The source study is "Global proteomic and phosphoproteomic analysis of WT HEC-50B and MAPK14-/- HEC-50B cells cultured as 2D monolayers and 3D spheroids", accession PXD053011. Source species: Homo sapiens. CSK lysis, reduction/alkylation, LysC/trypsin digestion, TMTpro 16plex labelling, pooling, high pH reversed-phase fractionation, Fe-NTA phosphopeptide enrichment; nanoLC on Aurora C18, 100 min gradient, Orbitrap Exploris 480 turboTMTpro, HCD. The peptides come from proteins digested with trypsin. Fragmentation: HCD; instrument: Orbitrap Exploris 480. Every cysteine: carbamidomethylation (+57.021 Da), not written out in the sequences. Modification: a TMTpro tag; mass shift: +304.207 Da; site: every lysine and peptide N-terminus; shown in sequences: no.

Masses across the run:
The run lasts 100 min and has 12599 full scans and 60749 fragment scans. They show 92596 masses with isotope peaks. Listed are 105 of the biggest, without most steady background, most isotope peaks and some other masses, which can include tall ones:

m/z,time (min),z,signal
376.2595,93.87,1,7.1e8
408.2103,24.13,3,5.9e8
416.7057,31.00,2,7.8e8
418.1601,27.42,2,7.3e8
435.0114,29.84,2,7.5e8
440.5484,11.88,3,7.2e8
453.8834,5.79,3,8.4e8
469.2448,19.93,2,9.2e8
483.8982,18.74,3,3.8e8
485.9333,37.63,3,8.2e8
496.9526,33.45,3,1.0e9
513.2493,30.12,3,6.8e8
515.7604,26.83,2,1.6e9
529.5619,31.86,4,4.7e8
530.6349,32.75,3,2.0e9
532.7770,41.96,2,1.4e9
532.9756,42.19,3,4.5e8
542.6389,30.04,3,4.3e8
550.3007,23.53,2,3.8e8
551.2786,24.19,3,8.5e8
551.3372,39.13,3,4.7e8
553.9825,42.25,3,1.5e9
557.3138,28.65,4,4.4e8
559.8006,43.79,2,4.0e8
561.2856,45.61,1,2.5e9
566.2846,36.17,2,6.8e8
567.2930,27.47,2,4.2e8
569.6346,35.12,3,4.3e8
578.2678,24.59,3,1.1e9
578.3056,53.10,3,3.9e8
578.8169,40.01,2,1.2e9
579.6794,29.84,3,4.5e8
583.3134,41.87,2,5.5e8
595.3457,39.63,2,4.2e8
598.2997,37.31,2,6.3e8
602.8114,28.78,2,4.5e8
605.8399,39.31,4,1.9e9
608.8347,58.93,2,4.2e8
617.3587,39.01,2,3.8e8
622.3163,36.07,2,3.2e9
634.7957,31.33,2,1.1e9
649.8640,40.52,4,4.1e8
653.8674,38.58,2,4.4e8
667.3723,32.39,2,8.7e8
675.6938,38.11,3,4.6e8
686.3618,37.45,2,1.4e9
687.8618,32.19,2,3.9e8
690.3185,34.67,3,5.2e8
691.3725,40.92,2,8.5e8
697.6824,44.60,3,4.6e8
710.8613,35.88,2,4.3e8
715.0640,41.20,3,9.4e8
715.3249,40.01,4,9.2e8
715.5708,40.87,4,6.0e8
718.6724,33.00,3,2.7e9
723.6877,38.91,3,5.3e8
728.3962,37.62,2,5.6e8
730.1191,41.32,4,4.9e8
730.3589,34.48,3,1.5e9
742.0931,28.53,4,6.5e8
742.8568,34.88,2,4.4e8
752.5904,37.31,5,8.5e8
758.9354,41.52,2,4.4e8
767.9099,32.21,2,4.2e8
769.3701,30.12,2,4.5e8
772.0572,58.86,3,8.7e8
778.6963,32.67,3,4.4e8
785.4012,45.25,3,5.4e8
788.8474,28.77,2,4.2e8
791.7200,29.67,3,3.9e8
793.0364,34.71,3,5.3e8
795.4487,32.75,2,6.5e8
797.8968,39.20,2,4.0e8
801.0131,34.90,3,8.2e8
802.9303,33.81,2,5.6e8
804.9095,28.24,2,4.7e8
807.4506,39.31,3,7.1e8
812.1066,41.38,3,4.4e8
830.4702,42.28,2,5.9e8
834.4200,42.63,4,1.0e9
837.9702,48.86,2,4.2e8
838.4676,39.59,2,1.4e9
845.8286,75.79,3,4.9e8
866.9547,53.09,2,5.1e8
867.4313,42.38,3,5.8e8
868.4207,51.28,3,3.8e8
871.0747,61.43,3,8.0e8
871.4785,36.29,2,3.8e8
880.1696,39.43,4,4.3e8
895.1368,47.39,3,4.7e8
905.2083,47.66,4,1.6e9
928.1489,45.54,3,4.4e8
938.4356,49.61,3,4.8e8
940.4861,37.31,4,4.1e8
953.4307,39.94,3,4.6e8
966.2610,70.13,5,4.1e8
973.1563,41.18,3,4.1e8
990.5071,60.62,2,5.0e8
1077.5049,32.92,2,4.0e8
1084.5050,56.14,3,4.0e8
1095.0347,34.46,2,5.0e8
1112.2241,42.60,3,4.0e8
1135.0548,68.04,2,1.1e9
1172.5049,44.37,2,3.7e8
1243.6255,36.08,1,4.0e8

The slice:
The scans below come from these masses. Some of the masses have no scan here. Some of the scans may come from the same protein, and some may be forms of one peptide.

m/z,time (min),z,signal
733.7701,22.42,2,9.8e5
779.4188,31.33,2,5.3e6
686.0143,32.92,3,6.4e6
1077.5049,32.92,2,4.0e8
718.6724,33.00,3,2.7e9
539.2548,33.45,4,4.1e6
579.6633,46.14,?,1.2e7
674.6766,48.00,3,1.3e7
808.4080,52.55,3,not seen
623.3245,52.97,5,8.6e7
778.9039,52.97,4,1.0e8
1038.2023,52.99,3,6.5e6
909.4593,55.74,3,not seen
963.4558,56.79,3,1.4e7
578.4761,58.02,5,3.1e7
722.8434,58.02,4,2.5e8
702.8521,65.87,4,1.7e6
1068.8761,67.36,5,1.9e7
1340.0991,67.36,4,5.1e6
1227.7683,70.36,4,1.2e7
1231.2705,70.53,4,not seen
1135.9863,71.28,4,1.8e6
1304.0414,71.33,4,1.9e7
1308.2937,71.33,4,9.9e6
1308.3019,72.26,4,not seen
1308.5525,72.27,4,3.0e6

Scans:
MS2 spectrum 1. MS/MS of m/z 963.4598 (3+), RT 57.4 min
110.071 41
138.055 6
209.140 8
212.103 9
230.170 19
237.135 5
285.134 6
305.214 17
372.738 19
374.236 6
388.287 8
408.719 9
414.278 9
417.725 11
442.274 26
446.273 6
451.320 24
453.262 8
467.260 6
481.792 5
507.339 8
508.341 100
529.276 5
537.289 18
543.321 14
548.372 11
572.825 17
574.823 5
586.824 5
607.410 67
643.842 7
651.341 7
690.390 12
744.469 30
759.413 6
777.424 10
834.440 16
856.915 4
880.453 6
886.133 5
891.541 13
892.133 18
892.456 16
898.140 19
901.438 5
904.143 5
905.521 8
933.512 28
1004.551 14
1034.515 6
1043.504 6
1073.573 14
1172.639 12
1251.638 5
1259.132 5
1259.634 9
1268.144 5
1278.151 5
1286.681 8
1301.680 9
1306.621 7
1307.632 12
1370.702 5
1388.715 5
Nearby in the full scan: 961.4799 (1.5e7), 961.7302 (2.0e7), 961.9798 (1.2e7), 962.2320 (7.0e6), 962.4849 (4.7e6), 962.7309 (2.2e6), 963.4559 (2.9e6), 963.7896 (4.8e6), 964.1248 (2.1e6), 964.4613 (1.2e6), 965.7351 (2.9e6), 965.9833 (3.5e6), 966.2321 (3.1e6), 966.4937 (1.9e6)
Fragment annotation:
451.320	y1
508.341	y2
607.410	y3
744.469	y4
372.738	y4²⁺
891.541	y5
446.273	y5²⁺
481.792	y6²⁺
574.823	y8²⁺
442.274	b1
543.321	b2
690.390	b3
777.424	b4
834.440	b5
417.725	b5²⁺
933.512	b6
467.260	b6²⁺
1004.551	b7
759.413	b4-H2O
408.719	b5-H2O²⁺
1073.573	b8-H3PO4
537.289	b8-H3PO4²⁺
1172.639	b9-H3PO4
586.824	b9-H3PO4²⁺
1301.680	b10-H3PO4
651.341	b10-H3PO4²⁺
1388.715	b11-H3PO4
414.278	a1
905.521	a6
209.140	internal-HV-CO
237.135	internal-HV
285.134	internal-FH
110.071	immonium H
305.214	whole tag
Sequence: HTFSGVAS(ph)VESSS(ph)GEAFHVGK
Confidence: uncertain, 45%
Could also be: HTFSGVAS(ph)VESS(ph)SGEAFHVGK - uncertain, 40%; HTFSGVAS(ph)VES(ph)SSGEAFHVGK - outside chance, 10%
The site of the modification is ambiguous.

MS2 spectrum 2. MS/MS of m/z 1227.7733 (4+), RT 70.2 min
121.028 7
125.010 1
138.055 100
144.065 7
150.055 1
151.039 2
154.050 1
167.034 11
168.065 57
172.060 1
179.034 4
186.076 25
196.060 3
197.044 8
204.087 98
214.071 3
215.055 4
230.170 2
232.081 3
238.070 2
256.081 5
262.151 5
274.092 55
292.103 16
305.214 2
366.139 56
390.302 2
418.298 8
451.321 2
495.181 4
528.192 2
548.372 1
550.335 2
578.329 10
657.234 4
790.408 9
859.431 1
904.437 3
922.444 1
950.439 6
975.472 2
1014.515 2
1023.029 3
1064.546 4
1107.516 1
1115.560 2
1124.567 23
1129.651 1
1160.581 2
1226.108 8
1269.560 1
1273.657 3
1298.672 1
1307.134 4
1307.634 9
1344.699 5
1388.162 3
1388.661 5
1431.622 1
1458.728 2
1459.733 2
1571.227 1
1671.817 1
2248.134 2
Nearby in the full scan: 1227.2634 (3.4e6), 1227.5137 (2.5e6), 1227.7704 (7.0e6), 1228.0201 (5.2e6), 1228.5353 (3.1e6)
Fragment annotation:
262.151	y2
418.298	b1
578.329	b2
790.408	b4
950.439	b5
1160.581	b7
1273.657	b8
1344.699	b9
390.302	a1
550.335	a2
922.444	a5
138.055	oxonium HexNAc fragment
144.065	oxonium HexNAc fragment
168.065	oxonium HexNAc-2H2O
186.076	oxonium HexNAc-H2O
204.087	oxonium HexNAc
274.092	oxonium NeuAc-H2O
292.103	oxonium NeuAc
366.139	oxonium HexHexNAc
528.192	oxonium Hex2HexNAc
657.234	oxonium HexHexNAcNeuAc
1023.029	Y0²⁺
1124.567	Y1²⁺
1226.108	Y2²⁺
1307.134	Y3²⁺
1388.162	Y4²⁺
2248.134	Y1
305.214	whole tag
1307.634	Y3²⁺ isotope
1388.661	Y4²⁺ isotope
Sequence: LCPDCPLLAPLN(HexNAc5Hex6NeuAc3)DSR as its M+2 isotope
Confidence: probable, 90%
Could also be: nothing close

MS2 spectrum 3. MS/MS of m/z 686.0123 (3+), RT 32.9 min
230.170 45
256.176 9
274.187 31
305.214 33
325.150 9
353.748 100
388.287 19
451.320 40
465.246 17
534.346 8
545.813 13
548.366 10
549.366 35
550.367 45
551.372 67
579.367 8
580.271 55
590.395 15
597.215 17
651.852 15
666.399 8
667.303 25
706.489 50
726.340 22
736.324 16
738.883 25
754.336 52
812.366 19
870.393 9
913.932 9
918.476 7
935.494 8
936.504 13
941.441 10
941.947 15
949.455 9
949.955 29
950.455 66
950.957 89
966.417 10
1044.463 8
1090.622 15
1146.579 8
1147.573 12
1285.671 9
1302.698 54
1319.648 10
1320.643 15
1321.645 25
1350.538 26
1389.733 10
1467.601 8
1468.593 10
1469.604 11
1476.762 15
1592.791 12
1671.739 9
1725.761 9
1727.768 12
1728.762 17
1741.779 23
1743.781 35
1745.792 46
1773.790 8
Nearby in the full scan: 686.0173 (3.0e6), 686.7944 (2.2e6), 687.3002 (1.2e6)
Fragment annotation:
451.320	y1
706.489	y3
353.748	y3²⁺
1090.622	y7
545.813	y7²⁺
1302.698	y9
651.852	y9²⁺
1389.733	y10
1476.762	y11
738.883	y11²⁺
465.246	b1
580.271	b2
667.303	b3
754.336	b4
966.417	b6
1350.538	b10
590.395	y2-NH3
1285.671	y9-NH3
736.324	b4-H2O
726.340	a4
597.215	internal-PDS(-h2o)AED
305.214	whole tag
Sequence: CDSSPDS(-h2o)AEDVRK
Confidence: uncertain, 60%
Could also be: CDSSPDSAE(-h2o)DVRK - outside chance, 20%; CDSSPDSAED(-h2o)VRK - outside chance, 5%
The site of the modification is ambiguous.

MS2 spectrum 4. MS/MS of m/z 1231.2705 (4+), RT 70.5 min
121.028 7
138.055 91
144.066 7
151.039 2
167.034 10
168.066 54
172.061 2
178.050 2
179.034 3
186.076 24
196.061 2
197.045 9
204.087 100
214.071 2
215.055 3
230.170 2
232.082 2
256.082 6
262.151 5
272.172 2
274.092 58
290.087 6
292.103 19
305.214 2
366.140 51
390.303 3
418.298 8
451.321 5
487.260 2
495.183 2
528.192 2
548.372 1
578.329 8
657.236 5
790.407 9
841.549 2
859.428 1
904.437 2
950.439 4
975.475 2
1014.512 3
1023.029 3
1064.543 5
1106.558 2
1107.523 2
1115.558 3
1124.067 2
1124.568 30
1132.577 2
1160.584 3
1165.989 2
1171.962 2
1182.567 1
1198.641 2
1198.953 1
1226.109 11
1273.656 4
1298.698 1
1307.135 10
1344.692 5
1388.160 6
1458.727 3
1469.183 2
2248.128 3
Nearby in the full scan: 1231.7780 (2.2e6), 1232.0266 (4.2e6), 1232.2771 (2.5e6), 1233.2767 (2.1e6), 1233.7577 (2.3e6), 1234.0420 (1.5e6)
Fragment annotation:
262.151	y2
418.298	b1
578.329	b2
790.407	b4
950.439	b5
1160.584	b7
1273.656	b8
1344.692	b9
390.303	a1
1132.577	a7
138.055	oxonium HexNAc fragment
144.066	oxonium HexNAc fragment
168.066	oxonium HexNAc-2H2O
186.076	oxonium HexNAc-H2O
204.087	oxonium HexNAc
274.092	oxonium NeuAc-H2O
290.087	oxonium NeuGc-H2O
292.103	oxonium NeuAc
366.140	oxonium HexHexNAc
528.192	oxonium Hex2HexNAc
657.236	oxonium HexHexNAcNeuAc
1023.029	Y0²⁺
1124.568	Y1²⁺
1226.109	Y2²⁺
1307.135	Y3²⁺
1388.160	Y4²⁺
1469.183	Y5²⁺
2248.128	Y1
305.214	whole tag
Sequence: LCPDCPLLAPLN(HexNAc5Hex6NeuAc2NeuGc1)DSR
Confidence: probable, 90%
Could also be: nothing close

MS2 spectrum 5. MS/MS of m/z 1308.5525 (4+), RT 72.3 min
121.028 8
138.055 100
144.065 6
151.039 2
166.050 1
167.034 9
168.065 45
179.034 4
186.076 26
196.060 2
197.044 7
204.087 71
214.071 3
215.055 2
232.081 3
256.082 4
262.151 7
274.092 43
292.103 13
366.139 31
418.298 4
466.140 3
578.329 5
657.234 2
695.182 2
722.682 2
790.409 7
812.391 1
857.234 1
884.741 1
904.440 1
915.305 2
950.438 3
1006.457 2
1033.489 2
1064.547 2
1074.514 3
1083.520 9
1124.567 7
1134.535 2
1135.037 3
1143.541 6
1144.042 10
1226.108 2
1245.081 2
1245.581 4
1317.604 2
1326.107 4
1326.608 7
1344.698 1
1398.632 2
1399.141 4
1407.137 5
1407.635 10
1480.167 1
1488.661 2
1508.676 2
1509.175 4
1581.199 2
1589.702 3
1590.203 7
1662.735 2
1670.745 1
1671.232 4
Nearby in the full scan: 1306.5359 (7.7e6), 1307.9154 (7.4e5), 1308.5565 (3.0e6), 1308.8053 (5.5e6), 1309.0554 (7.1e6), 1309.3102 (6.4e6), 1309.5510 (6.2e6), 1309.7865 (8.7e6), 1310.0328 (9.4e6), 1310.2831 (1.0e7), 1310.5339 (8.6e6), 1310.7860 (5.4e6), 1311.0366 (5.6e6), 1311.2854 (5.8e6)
Fragment annotation:
262.151	y2
418.298	b1
578.329	b2
790.409	b4
950.438	b5
1344.698	b9
138.055	oxonium HexNAc fragment
144.065	oxonium HexNAc fragment
168.065	oxonium HexNAc-2H2O
186.076	oxonium HexNAc-H2O
204.087	oxonium HexNAc
274.092	oxonium NeuAc-H2O
292.103	oxonium NeuAc
366.139	oxonium HexHexNAc
657.234	oxonium HexHexNAcNeuAc
1124.567	Y1²⁺
1226.108	Y2²⁺
Sequence: LCPDCPLLAPLN(HexNAc5Hex8NeuAc3)DSR as its M+1 isotope
Confidence: probable, 90%
Could also be: nothing close

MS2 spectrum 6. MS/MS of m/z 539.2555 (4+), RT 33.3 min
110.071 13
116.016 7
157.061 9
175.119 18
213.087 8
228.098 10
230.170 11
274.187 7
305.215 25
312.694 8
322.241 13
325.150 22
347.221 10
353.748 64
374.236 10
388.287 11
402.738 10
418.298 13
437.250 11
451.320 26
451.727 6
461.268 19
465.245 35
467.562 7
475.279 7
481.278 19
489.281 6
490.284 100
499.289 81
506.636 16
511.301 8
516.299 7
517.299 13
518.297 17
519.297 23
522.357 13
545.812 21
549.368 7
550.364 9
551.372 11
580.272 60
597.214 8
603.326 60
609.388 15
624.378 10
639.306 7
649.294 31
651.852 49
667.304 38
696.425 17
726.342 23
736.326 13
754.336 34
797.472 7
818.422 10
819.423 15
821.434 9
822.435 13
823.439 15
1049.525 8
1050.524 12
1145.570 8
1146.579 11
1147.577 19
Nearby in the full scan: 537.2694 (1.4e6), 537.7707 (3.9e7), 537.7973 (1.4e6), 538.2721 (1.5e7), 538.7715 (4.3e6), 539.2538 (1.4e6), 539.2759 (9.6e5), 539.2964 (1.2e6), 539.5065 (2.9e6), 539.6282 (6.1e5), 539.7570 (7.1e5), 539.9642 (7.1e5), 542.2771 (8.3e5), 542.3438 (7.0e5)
Fragment annotation:
451.320	y1
353.748	y3²⁺
511.301	y6²⁺
467.562	y9³⁺
465.245	b1
580.272	b2
667.304	b3
754.336	b4
545.812	y7-H3PO4²⁺
603.326	y8-H3PO4²⁺
651.852	y9-H3PO4²⁺
649.294	b3-H2O
736.326	b4-H2O
437.250	a1
639.306	a3
726.342	a4
305.215	whole tag
Sequence: CDSSPDS(ph)AEDVRK
Confidence: secure, 99%
Could also be: nothing close

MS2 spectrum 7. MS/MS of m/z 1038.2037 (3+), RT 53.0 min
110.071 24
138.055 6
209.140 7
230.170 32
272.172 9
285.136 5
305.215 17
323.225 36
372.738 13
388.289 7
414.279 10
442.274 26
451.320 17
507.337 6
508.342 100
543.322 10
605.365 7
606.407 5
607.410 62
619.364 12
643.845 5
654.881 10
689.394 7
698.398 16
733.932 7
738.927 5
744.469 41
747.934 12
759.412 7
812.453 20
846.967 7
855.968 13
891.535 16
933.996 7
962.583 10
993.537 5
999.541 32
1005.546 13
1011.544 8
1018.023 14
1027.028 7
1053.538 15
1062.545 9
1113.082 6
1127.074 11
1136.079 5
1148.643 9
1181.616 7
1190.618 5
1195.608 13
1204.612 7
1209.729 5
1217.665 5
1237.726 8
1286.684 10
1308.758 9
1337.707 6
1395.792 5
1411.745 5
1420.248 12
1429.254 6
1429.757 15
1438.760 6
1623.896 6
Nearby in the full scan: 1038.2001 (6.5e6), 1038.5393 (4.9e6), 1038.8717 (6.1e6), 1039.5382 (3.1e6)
Fragment annotation:
451.320	y1
508.342	y2
607.410	y3
744.469	y4
372.738	y4²⁺
891.535	y5
962.583	y6
1148.643	y8
1217.665	y9-H2O
110.071	immonium H
305.215	whole tag
Sequence: DLRHTFSGVASVESSSGEAFHVGK
Confidence: probable, 90%
Could also be: nothing close

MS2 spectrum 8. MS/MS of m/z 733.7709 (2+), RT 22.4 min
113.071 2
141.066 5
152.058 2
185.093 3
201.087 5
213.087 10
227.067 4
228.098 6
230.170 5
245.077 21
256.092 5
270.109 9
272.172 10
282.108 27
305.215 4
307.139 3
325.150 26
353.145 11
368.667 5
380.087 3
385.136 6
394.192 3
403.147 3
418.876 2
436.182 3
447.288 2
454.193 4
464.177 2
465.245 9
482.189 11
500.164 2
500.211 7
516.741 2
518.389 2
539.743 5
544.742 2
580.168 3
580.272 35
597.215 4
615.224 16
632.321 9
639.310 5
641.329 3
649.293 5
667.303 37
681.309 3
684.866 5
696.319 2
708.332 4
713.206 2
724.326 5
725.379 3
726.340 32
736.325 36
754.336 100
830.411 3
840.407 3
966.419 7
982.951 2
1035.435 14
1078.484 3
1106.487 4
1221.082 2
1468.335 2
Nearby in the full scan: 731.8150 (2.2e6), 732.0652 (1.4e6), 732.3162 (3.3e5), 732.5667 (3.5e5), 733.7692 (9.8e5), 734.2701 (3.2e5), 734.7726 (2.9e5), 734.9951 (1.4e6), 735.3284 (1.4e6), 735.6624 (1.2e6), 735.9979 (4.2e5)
Relative to scan 6, this peptide measures about 687.47 Da lighter. Shared peaks include that scan's b1, b2, b3 and b4.
Fragment annotation:
713.206	y6
465.245	b1
580.272	b2
667.303	b3
754.336	b4
966.419	b6
245.077	y2-H2O
403.147	y4-H3PO4
615.224	y6-H3PO4
649.293	b3-H2O
736.325	b4-H2O
1035.435	b7-H3PO4
639.310	a3
726.340	a4
185.093	internal-SP
201.087	internal-AE
213.087	internal-PD
380.087	internal-PDS(ph)
580.168	internal-PDS(ph)AE
305.215	whole tag
Sequence: CDSSPDS(ph)AED
Confidence: secure, 99%
Could also be: nothing close

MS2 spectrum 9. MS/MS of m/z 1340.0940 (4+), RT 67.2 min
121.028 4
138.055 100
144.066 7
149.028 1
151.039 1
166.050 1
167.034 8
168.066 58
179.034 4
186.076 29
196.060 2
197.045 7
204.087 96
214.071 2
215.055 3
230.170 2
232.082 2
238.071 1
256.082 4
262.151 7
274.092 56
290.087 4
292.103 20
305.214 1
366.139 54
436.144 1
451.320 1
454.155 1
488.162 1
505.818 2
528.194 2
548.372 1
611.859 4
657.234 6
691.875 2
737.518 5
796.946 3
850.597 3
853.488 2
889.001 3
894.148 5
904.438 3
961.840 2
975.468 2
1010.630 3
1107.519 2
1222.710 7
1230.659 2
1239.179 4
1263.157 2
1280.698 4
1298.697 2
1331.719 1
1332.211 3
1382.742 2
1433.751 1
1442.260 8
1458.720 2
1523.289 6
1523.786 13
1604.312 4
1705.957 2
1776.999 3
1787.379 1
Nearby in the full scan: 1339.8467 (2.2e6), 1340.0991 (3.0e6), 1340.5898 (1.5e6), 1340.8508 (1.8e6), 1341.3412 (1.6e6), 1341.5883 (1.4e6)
Fragment annotation:
262.151	y2
737.518	b1
850.597	b2
1010.630	b3
505.818	b3²⁺
1222.710	b5
611.859	b5²⁺
1382.742	b6
691.875	b6²⁺
796.946	b8²⁺
1705.957	b9
853.488	b9²⁺
1776.999	b10
889.001	b10²⁺
138.055	oxonium HexNAc fragment
144.066	oxonium HexNAc fragment
168.066	oxonium HexNAc-2H2O
186.076	oxonium HexNAc-H2O
204.087	oxonium HexNAc
366.139	oxonium HexHexNAc
528.194	oxonium Hex2HexNAc
894.148	Y1³⁺
961.840	Y2³⁺
1239.179	Y0²⁺
1442.260	Y2²⁺
1523.289	Y3²⁺
1604.312	Y4²⁺
305.214	whole tag
1523.786	Y3²⁺ isotope
Sequence: KLCPDCPLLAPLNDSR, glycosylated (about 2880 Da of glycan, composition uncertain)
Confidence: probable, 90%
Could also be: nothing close

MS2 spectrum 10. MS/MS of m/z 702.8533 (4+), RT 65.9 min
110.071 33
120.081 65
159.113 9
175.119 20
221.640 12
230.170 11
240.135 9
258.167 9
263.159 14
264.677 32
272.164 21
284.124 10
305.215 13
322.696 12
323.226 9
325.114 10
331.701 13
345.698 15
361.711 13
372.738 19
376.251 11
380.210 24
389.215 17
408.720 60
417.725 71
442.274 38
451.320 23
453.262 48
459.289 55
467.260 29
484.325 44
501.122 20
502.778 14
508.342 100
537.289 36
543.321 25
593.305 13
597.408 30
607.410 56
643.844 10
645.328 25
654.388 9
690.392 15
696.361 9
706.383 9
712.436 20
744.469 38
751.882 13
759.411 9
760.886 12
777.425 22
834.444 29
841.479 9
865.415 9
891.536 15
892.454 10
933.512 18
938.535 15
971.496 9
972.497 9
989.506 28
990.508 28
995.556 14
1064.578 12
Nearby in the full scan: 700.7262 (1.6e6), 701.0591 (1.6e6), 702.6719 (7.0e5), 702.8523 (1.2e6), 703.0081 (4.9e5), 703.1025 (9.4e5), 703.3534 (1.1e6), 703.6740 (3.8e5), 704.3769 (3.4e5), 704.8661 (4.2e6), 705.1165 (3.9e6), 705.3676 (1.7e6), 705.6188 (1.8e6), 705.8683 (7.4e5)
Fragment annotation:
451.320	y1
508.342	y2
607.410	y3
744.469	y4
372.738	y4²⁺
891.536	y5
442.274	b1
221.640	b1²⁺
543.321	b2
272.164	b2²⁺
690.392	b3
345.698	b3²⁺
777.425	b4
389.215	b4²⁺
834.444	b5
417.725	b5²⁺
933.512	b6
467.260	b6²⁺
502.778	b7²⁺
696.361	y11-H2O²⁺
760.886	y12-H2O²⁺
263.159	b2-H2O²⁺
759.411	b4-H2O
380.210	b4-H2O²⁺
408.720	b5-H2O²⁺
537.289	b8-H3PO4²⁺
110.071	immonium H
120.081	immonium F
305.215	whole tag
Sequence: HTFSGVAS(ph)VESSSGEAFHVGK
Confidence: outside chance, 35%
Could also be: HTFSGVASVESS(ph)SGEAFHVGK - outside chance, 25%; HTFSGVASVES(ph)SSGEAFHVGK - outside chance, 20%; HTFSGVASVESSS(ph)GEAFHVGK - outside chance, 20%
The site of the modification is ambiguous.

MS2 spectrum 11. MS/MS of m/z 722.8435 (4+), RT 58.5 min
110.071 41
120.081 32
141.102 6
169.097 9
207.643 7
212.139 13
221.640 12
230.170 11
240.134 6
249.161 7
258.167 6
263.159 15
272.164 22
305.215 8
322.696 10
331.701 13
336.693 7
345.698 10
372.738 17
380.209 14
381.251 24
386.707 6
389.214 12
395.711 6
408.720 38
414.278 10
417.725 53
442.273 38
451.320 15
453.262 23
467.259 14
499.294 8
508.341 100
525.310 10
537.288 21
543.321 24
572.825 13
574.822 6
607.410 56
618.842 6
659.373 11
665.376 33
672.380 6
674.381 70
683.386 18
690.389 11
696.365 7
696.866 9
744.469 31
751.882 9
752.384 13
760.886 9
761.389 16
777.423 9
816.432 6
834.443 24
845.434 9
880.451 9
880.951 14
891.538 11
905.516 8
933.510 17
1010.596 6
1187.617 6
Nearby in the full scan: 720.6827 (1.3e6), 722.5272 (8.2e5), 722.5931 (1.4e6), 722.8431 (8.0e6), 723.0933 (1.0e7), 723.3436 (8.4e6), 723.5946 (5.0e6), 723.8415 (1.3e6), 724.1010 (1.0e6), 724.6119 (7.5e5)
Fragment annotation:
451.320	y1
508.341	y2
607.410	y3
744.469	y4
372.738	y4²⁺
891.538	y5
574.822	y8²⁺
442.273	b1
221.640	b1²⁺
543.321	b2
272.164	b2²⁺
690.389	b3
345.698	b3²⁺
777.423	b4
389.214	b4²⁺
834.443	b5
417.725	b5²⁺
933.510	b6
467.259	b6²⁺
696.365	y11-H3PO4²⁺
760.886	y12-H3PO4²⁺
525.310	b2-H2O
263.159	b2-H2O²⁺
672.380	b3-H2O
336.693	b3-H2O²⁺
380.209	b4-H2O²⁺
816.432	b5-H2O
408.720	b5-H2O²⁺
537.288	b8-H3PO4²⁺
414.278	a1
905.516	a6
110.071	immonium H
120.081	immonium F
305.215	whole tag
696.866	y11-H3PO4²⁺ isotope
761.389	y12-H3PO4²⁺ isotope
Sequence: HTFSGVAS(ph)VES(ph)SSGEAFHVGK
Confidence: uncertain, 40%
Could also be: HTFSGVAS(ph)VESS(ph)SGEAFHVGK - outside chance, 35%; HTFSGVAS(ph)VESSS(ph)GEAFHVGK - outside chance, 25%
The site of the modification is ambiguous.

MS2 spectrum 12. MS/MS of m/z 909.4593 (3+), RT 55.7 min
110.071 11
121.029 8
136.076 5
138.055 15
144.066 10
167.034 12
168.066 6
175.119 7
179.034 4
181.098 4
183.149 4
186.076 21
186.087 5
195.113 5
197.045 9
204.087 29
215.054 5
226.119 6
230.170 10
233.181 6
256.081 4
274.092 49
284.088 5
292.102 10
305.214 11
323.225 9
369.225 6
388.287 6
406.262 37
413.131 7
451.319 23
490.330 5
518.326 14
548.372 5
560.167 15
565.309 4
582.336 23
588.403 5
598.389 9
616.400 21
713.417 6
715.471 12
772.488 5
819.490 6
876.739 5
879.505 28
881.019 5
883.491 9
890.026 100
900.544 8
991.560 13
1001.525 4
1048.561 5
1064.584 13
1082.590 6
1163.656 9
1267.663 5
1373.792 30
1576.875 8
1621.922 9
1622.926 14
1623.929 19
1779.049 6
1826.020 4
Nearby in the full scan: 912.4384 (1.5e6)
Fragment annotation:
175.119	y1
582.336	y6
879.505	y9
1064.584	y11
1163.656	y12
1373.792	y14
406.262	b1
616.400	b3
715.471	b4
772.488	b5
900.544	b6
565.309	y6-NH3
598.389	b3-H2O
588.403	a3
138.055	oxonium HexNAc fragment
144.066	oxonium HexNAc fragment
168.066	oxonium HexNAc-2H2O
186.076	oxonium HexNAc-H2O
204.087	oxonium HexNAc
274.092	oxonium NeuAc-H2O
292.102	oxonium NeuAc
890.026	Y0²⁺
991.560	Y1²⁺
1779.049	Y0
186.087	internal-GQ
226.119	internal-QP
305.214	whole tag
Sequence: TPIVGQPSIPGGPVR + O-linked sugar of composition HexNAc1Hex1NeuAc2 (+947.323 Da) (site open)
Confidence: probable, 90%
Could also be: nothing close

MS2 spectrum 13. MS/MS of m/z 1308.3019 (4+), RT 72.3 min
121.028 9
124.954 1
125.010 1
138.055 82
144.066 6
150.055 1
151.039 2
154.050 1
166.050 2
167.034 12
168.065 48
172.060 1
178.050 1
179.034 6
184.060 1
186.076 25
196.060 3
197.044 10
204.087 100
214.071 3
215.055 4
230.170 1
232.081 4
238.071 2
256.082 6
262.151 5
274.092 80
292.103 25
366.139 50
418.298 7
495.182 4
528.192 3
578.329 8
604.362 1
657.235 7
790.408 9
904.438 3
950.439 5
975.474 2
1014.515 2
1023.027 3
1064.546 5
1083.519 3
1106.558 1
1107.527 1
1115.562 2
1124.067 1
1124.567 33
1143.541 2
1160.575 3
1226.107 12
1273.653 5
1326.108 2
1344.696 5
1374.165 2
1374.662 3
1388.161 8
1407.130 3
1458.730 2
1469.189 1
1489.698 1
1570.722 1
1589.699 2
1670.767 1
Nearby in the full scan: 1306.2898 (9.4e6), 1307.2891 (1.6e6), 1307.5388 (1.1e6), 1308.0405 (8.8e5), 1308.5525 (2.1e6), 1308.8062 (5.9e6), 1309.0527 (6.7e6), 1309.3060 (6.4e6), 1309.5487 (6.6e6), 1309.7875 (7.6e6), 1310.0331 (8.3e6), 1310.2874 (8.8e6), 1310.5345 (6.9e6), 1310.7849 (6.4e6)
Fragment annotation:
262.151	y2
418.298	b1
578.329	b2
790.408	b4
950.439	b5
1160.575	b7
1273.653	b8
1344.696	b9
138.055	oxonium HexNAc fragment
144.066	oxonium HexNAc fragment
168.065	oxonium HexNAc-2H2O
186.076	oxonium HexNAc-H2O
204.087	oxonium HexNAc
274.092	oxonium NeuAc-H2O
292.103	oxonium NeuAc
366.139	oxonium HexHexNAc
528.192	oxonium Hex2HexNAc
657.235	oxonium HexHexNAcNeuAc
1023.027	Y0²⁺
1124.567	Y1²⁺
1226.107	Y2²⁺
1388.161	Y4²⁺
1469.189	Y5²⁺
Sequence: LCPDCPLLAPLN(HexNAc5Hex8NeuAc3)DSR
Confidence: probable, 90%
Could also be: nothing close

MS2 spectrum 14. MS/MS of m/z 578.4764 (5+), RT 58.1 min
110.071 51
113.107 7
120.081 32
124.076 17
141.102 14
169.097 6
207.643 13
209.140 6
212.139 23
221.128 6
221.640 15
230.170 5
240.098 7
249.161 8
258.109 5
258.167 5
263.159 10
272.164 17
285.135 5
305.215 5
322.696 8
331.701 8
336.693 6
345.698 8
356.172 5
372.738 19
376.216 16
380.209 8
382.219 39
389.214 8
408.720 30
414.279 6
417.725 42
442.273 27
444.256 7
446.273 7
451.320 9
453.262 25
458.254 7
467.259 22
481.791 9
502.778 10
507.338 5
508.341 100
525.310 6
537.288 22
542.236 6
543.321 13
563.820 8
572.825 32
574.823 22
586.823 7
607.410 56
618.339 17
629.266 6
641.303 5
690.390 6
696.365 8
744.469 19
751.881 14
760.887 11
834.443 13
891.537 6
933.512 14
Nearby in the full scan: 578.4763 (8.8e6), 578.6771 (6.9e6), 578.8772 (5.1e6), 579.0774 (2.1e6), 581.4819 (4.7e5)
Fragment annotation:
451.320	y1
508.341	y2
607.410	y3
744.469	y4
372.738	y4²⁺
891.537	y5
446.273	y5²⁺
481.791	y6²⁺
574.823	y8²⁺
618.339	y9²⁺
442.273	b1
221.640	b1²⁺
543.321	b2
272.164	b2²⁺
690.390	b3
345.698	b3²⁺
389.214	b4²⁺
834.443	b5
417.725	b5²⁺
933.512	b6
467.259	b6²⁺
502.778	b7²⁺
696.365	y11-H3PO4²⁺
760.887	y12-H3PO4²⁺
525.310	b2-H2O
263.159	b2-H2O²⁺
336.693	b3-H2O²⁺
380.209	b4-H2O²⁺
408.720	b5-H2O²⁺
458.254	b6-H2O²⁺
537.288	b8-H3PO4²⁺
586.823	b9-H3PO4²⁺
414.279	a1
240.098	internal-GEA-H2O
258.109	internal-GEA
285.135	internal-FH
356.172	internal-AFH
110.071	immonium H
120.081	immonium F
305.215	whole tag
Sequence: HTFSGVAS(ph)VESS(ph)SGEAFHVGK
Confidence: uncertain, 50%
Could also be: HTFSGVAS(ph)VES(ph)SSGEAFHVGK - uncertain, 45%; HTFSGVAS(ph)VESSS(ph)GEAFHVGK - outside chance, 5%
The site of the modification is ambiguous.

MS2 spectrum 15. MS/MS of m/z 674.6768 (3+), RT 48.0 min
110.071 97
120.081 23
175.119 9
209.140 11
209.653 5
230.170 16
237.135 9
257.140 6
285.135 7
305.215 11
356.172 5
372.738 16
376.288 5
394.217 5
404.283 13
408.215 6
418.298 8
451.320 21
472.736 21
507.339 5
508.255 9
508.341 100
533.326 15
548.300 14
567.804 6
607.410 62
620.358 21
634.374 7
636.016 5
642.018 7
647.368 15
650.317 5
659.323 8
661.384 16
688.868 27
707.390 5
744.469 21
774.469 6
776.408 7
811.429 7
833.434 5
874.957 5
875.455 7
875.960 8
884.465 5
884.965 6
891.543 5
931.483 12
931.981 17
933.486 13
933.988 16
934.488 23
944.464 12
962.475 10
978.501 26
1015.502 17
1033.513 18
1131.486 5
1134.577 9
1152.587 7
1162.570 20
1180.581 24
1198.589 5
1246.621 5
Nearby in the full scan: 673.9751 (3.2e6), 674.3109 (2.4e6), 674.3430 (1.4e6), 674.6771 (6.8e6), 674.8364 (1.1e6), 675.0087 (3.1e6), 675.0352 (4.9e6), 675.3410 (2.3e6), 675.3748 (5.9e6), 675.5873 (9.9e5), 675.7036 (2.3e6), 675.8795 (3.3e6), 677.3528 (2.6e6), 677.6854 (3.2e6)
Against scan 7, the neutral mass is about 1090.58 Da lighter. Shared peaks include scan 7's y1, y2, y3, y4, y4²⁺ and y5.
Fragment annotation:
451.320	y1
508.341	y2
607.410	y3
744.469	y4
372.738	y4²⁺
891.543	y5
404.283	b1
533.326	b2
620.358	b3
707.390	b4
1131.486	b8
776.408	b5-H3PO4
833.434	b6-H3PO4
962.475	b7-H3PO4
1033.513	b8-H3PO4
1180.581	b9-H3PO4
659.323	b10-H3PO4²⁺
376.288	a1
642.018	precursor-H3PO4³⁺
209.140	internal-HV-CO
237.135	internal-HV
257.140	internal-FH-CO
285.135	internal-FH
356.172	internal-AFH
110.071	immonium H
120.081	immonium F
305.215	whole tag
Sequence: VESSS(ph)GEAFHVGK
Confidence: probable, 95%
Could also be: VESS(ph)SGEAFHVGK - outside chance, 5%
The site of the modification is ambiguous.

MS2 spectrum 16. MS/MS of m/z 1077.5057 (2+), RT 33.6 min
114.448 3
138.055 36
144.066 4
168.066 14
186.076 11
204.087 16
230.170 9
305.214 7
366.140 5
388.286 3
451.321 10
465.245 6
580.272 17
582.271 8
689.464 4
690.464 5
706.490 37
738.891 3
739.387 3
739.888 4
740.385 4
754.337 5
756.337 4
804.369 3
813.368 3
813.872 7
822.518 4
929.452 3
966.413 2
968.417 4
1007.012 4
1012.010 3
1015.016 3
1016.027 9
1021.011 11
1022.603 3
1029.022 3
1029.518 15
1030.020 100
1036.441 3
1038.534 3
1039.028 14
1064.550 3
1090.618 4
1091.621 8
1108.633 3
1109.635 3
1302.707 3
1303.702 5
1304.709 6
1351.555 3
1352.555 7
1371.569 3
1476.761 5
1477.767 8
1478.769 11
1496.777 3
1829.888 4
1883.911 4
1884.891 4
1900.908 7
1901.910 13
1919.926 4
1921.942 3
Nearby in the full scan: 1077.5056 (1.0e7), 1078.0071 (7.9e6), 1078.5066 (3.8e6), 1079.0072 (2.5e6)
Same neutral mass as scan 6, in a different charge state and at about the same time. The peaks in common include scan 6's b1, b2, b4 and y1.
Fragment annotation:
451.321	y1
706.490	y3
465.245	b1
580.272	b2
754.337	b4
966.413	b6
689.464	y3-NH3
1090.618	y7-H3PO4
1302.707	y9-H3PO4
1476.761	y11-H3PO4
738.891	y11-H3PO4²⁺
305.214	whole tag
739.387	y11-H3PO4²⁺ isotope
739.888	y11-H3PO4²⁺ 2nd isotope
740.385	y11-H3PO4²⁺ 3rd isotope
1303.702	y9-H3PO4 isotope
1304.709	y9-H3PO4 2nd isotope
1477.767	y11-H3PO4 isotope
1478.769	y11-H3PO4 2nd isotope
Sequence: CDSSPDS(ph)AEDVRK
Confidence: secure, 98%
Could also be: nothing close

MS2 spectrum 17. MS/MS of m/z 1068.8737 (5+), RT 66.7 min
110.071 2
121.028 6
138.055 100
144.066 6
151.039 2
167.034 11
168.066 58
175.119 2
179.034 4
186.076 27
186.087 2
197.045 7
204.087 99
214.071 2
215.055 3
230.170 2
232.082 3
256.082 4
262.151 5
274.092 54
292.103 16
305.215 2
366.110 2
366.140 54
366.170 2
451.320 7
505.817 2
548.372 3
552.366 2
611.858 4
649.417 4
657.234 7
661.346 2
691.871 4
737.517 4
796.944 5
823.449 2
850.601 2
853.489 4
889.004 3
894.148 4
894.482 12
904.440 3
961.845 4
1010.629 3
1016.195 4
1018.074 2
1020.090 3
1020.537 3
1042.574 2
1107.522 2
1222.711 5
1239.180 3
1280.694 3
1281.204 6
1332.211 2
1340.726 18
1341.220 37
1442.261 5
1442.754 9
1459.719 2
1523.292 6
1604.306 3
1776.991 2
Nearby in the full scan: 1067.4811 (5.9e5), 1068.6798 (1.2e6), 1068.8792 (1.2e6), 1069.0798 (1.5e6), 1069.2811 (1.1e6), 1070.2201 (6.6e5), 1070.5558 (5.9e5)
Fragment annotation:
175.119	y1
262.151	y2
737.517	b1
850.601	b2
1010.629	b3
505.817	b3²⁺
1222.711	b5
611.858	b5²⁺
691.871	b6²⁺
796.944	b8²⁺
853.489	b9²⁺
1776.991	b10
889.004	b10²⁺
1042.574	b13-NH3²⁺
138.055	oxonium HexNAc fragment
144.066	oxonium HexNAc fragment
168.066	oxonium HexNAc-2H2O
186.076	oxonium HexNAc-H2O
204.087	oxonium HexNAc
274.092	oxonium NeuAc-H2O
292.103	oxonium NeuAc
366.140	oxonium HexHexNAc
657.234	oxonium HexHexNAcNeuAc
894.148	Y1³⁺
961.845	Y2³⁺
1239.180	Y0²⁺
1340.726	Y1²⁺
1442.261	Y2²⁺
1523.292	Y3²⁺
1604.306	Y4²⁺
305.215	whole tag
894.482	Y1³⁺ isotope
1341.220	Y1²⁺ isotope
1442.754	Y2²⁺ isotope
Sequence: KLCPDCPLLAPLN(HexNAc5Hex6NeuAc3)DSR as its M+2 isotope
Confidence: probable, 90%
Could also be: nothing close

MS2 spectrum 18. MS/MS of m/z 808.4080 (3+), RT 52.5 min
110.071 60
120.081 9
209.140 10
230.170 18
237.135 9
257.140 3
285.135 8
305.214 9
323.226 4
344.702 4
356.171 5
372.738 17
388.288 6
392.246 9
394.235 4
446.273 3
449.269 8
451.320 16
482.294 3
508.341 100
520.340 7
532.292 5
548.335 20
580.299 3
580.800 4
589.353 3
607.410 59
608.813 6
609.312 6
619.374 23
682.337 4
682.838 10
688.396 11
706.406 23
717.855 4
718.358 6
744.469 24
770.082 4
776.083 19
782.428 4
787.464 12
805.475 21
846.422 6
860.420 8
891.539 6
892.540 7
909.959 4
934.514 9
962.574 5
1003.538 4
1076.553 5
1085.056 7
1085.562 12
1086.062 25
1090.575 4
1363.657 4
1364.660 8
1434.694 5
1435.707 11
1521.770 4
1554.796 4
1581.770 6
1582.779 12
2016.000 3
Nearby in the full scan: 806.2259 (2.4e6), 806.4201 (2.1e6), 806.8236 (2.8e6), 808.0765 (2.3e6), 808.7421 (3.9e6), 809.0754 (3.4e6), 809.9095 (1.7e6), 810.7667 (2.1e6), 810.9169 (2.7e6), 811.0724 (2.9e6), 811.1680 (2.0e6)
Relative to scan 15, the neutral mass is about 401.19 Da heavier. The peaks in common include scan 15's y1, y2, y3, y4, y4²⁺ and y5. Shifted by that mass: that scan's b1 to 805.475 (b6 here), b2 to 934.514 (b7 here).
Fragment annotation:
451.320	y1
508.341	y2
607.410	y3
744.469	y4
372.738	y4²⁺
891.539	y5
446.273	y5²⁺
962.574	y6
392.246	b1
449.269	b2
548.335	b3
619.374	b4
706.406	b5
805.475	b6
934.514	b7
688.396	b5-H2O
787.464	b6-H2O
1003.538	b8-H3PO4
1090.575	b9-H3PO4
1363.657	b12-H3PO4
1434.694	b13-H3PO4
1581.770	b14-H3PO4
520.340	a3
209.140	internal-HV-CO
237.135	internal-HV
257.140	internal-FH-CO
285.135	internal-FH
356.171	internal-AFH
110.071	immonium H
120.081	immonium F
305.214	whole tag
892.540	y5 isotope
Sequence: SGVASVES(ph)SSGEAFHVGK
Confidence: favoured, 65%
Could also be: SGVASVESS(ph)SGEAFHVGK - outside chance, 20%; SGVASVESSS(ph)GEAFHVGK - outside chance, 15%
The site of the modification is ambiguous.

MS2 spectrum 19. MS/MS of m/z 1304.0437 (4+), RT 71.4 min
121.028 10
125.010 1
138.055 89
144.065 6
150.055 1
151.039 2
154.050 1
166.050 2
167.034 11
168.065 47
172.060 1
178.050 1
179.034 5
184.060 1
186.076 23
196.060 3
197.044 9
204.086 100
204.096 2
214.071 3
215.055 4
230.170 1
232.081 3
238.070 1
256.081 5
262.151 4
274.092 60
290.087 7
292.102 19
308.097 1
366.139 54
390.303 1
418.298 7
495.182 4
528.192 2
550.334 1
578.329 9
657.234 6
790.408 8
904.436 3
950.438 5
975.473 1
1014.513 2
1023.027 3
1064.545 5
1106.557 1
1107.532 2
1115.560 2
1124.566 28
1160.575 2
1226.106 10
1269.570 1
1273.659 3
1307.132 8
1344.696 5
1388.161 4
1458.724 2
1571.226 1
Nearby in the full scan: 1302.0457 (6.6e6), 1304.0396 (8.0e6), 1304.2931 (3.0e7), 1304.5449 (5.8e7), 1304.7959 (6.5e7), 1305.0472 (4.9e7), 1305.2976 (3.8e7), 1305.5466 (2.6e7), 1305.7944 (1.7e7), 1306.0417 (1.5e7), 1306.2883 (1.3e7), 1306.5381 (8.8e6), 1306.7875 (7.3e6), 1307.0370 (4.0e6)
Fragment annotation:
262.151	y2
418.298	b1
578.329	b2
790.408	b4
950.438	b5
1160.575	b7
1273.659	b8
1344.696	b9
390.303	a1
550.334	a2
138.055	oxonium HexNAc fragment
144.065	oxonium HexNAc fragment
168.065	oxonium HexNAc-2H2O
186.076	oxonium HexNAc-H2O
204.086	oxonium HexNAc
274.092	oxonium NeuAc-H2O
290.087	oxonium NeuGc-H2O
292.102	oxonium NeuAc
308.097	oxonium NeuGc
366.139	oxonium HexHexNAc
528.192	oxonium Hex2HexNAc
657.234	oxonium HexHexNAcNeuAc
1023.027	Y0²⁺
1124.566	Y1²⁺
1226.106	Y2²⁺
1307.132	Y3²⁺
1388.161	Y4²⁺
Sequence: LCPDCPLLAPLN(HexNAc5Hex6NeuAc3NeuGc1)DSR
Confidence: probable, 90%
Could also be: nothing close

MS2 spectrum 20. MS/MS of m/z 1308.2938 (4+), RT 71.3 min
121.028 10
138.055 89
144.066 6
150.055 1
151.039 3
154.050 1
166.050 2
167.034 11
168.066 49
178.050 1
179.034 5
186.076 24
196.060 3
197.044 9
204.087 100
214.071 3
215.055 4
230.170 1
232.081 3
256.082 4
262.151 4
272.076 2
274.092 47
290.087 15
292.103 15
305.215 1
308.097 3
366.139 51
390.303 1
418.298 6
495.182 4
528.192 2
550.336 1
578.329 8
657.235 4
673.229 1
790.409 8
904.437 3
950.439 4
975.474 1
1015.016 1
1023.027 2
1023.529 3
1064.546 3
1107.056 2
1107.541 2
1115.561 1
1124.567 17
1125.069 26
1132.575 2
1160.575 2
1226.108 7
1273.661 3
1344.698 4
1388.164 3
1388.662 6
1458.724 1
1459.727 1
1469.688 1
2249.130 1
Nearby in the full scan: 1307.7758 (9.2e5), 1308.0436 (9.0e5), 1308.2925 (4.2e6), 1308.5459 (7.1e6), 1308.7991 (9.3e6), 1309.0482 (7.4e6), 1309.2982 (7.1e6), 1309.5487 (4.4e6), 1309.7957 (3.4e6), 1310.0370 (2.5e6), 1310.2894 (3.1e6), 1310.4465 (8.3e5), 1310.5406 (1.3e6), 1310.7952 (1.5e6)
Fragment annotation:
262.151	y2
418.298	b1
578.329	b2
790.409	b4
950.439	b5
1160.575	b7
1273.661	b8
1344.698	b9
390.303	a1
550.336	a2
1132.575	a7
138.055	oxonium HexNAc fragment
144.066	oxonium HexNAc fragment
168.066	oxonium HexNAc-2H2O
186.076	oxonium HexNAc-H2O
204.087	oxonium HexNAc
274.092	oxonium NeuAc-H2O
290.087	oxonium NeuGc-H2O
292.103	oxonium NeuAc
308.097	oxonium NeuGc
366.139	oxonium HexHexNAc
528.192	oxonium Hex2HexNAc
657.235	oxonium HexHexNAcNeuAc
1023.027	Y0²⁺
1124.567	Y1²⁺
1226.108	Y2²⁺
1388.164	Y4²⁺
305.215	whole tag
1023.529	Y0²⁺ isotope
1125.069	Y1²⁺ isotope
1388.662	Y4²⁺ isotope
Sequence: LCPDCPLLAPLN(HexNAc5Hex6NeuAc2NeuGc2)DSR as its M+1 isotope
Confidence: probable, 90%
Could also be: nothing close

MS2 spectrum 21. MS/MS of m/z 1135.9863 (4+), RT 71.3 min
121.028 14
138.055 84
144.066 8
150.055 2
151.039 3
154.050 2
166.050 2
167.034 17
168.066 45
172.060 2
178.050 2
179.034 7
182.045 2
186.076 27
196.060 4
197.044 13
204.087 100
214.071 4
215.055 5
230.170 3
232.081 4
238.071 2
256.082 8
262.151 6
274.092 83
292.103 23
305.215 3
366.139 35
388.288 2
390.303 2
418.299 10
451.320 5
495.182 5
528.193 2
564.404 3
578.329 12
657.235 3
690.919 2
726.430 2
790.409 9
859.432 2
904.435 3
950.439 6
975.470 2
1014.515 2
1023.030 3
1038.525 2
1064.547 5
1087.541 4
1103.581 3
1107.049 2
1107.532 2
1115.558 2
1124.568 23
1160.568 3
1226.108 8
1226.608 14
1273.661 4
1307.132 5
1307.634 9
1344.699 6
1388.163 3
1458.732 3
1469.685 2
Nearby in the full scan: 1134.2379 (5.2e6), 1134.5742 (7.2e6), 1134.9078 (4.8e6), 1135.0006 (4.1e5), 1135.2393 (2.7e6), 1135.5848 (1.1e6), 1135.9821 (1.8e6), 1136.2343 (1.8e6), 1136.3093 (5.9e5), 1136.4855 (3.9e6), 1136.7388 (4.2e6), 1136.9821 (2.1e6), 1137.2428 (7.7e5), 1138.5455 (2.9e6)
Fragment annotation:
262.151	y2
418.299	b1
578.329	b2
790.409	b4
950.439	b5
1160.568	b7
1273.661	b8
1344.699	b9
390.303	a1
138.055	oxonium HexNAc fragment
144.066	oxonium HexNAc fragment
168.066	oxonium HexNAc-2H2O
186.076	oxonium HexNAc-H2O
204.087	oxonium HexNAc
274.092	oxonium NeuAc-H2O
292.103	oxonium NeuAc
366.139	oxonium HexHexNAc
528.193	oxonium Hex2HexNAc
657.235	oxonium HexHexNAcNeuAc
1023.030	Y0²⁺
1124.568	Y1²⁺
1226.108	Y2²⁺
1307.132	Y3²⁺
1388.163	Y4²⁺
305.215	whole tag
1226.608	Y2²⁺ isotope
1307.634	Y3²⁺ isotope
Sequence: LCPDCPLLAPLN(HexNAc4Hex5NeuAc3)DSR
Confidence: probable, 90%
Could also be: nothing close

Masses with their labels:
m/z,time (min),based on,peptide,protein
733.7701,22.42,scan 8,CDSSPDS(ph)AED,"AHSG of Bos taurus, a contaminant"
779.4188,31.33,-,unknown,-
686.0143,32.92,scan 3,CDSSPDS(-h2o)AEDVRK (site uncertain),"AHSG of Bos taurus, a contaminant"
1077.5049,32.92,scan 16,CDSSPDS(ph)AEDVRK,"AHSG of Bos taurus, a contaminant"
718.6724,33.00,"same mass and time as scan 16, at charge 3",CDSSPDS(ph)AEDVRK,"AHSG of Bos taurus, a contaminant"
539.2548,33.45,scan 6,CDSSPDS(ph)AEDVRK,"AHSG of Bos taurus, a contaminant"
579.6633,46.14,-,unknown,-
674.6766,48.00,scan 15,VESSS(ph)GEAFHVGK (site uncertain),"AHSG of Bos taurus, a contaminant"
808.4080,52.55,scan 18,SGVASVES(ph)SSGEAFHVGK (site uncertain),"AHSG of Bos taurus, a contaminant"
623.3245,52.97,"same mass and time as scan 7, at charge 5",DLRHTFSGVASVESSSGEAFHVGK,"AHSG of Bos taurus, a contaminant"
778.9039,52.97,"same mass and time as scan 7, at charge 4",DLRHTFSGVASVESSSGEAFHVGK,"AHSG of Bos taurus, a contaminant"
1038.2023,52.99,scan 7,DLRHTFSGVASVESSSGEAFHVGK,"AHSG of Bos taurus, a contaminant"
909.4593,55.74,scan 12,TPIVGQPSIPGGPVR with O-linked sugar of composition HexNAc1Hex1NeuAc2 (+947.323 Da); the site is not settled,"AHSG of Bos taurus, a contaminant"
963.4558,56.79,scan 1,HTFSGVAS(ph)VESSS(ph)GEAFHVGK (site uncertain),"AHSG of Bos taurus, a contaminant"
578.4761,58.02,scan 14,HTFSGVAS(ph)VESS(ph)SGEAFHVGK (site uncertain),"AHSG of Bos taurus, a contaminant"
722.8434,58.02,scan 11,HTFSGVAS(ph)VES(ph)SSGEAFHVGK (site uncertain),"AHSG of Bos taurus, a contaminant"
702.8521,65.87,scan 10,HTFSGVAS(ph)VESSSGEAFHVGK (site uncertain),"AHSG of Bos taurus, a contaminant"
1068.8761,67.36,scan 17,KLCPDCPLLAPLN(HexNAc5Hex6NeuAc3)DSR as its M+2 isotope,"AHSG of Bos taurus, a contaminant"
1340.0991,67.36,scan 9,"KLCPDCPLLAPLNDSR, glycosylated (about 2880 Da of glycan, composition uncertain)","AHSG of Bos taurus, a contaminant"
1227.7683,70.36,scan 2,LCPDCPLLAPLN(HexNAc5Hex6NeuAc3)DSR as its M+2 isotope,"AHSG of Bos taurus, a contaminant"
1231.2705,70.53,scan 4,LCPDCPLLAPLN(HexNAc5Hex6NeuAc2NeuGc1)DSR,"AHSG of Bos taurus, a contaminant"
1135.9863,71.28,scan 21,LCPDCPLLAPLN(HexNAc4Hex5NeuAc3)DSR,"AHSG of Bos taurus, a contaminant"
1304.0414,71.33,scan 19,LCPDCPLLAPLN(HexNAc5Hex6NeuAc3NeuGc1)DSR,"AHSG of Bos taurus, a contaminant"
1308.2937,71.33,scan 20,LCPDCPLLAPLN(HexNAc5Hex6NeuAc2NeuGc2)DSR as its M+1 isotope,"AHSG of Bos taurus, a contaminant"
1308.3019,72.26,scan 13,LCPDCPLLAPLN(HexNAc5Hex8NeuAc3)DSR,"AHSG of Bos taurus, a contaminant"
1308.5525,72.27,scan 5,LCPDCPLLAPLN(HexNAc5Hex8NeuAc3)DSR as its M+1 isotope,"AHSG of Bos taurus, a contaminant"

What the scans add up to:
- Scans 1, 2, 3, 4, 5, 6, 7, 8, 9, 10, 11, 12, 13, 14, 15, 16, 17, 18, 19, 20 and 21: 9 peptides of Alpha-2-HS-glycoprotein (AHSG, P12763, Bos taurus), a common contaminant. These scans cover residues 132-159 and 310-348 of its 359 residues.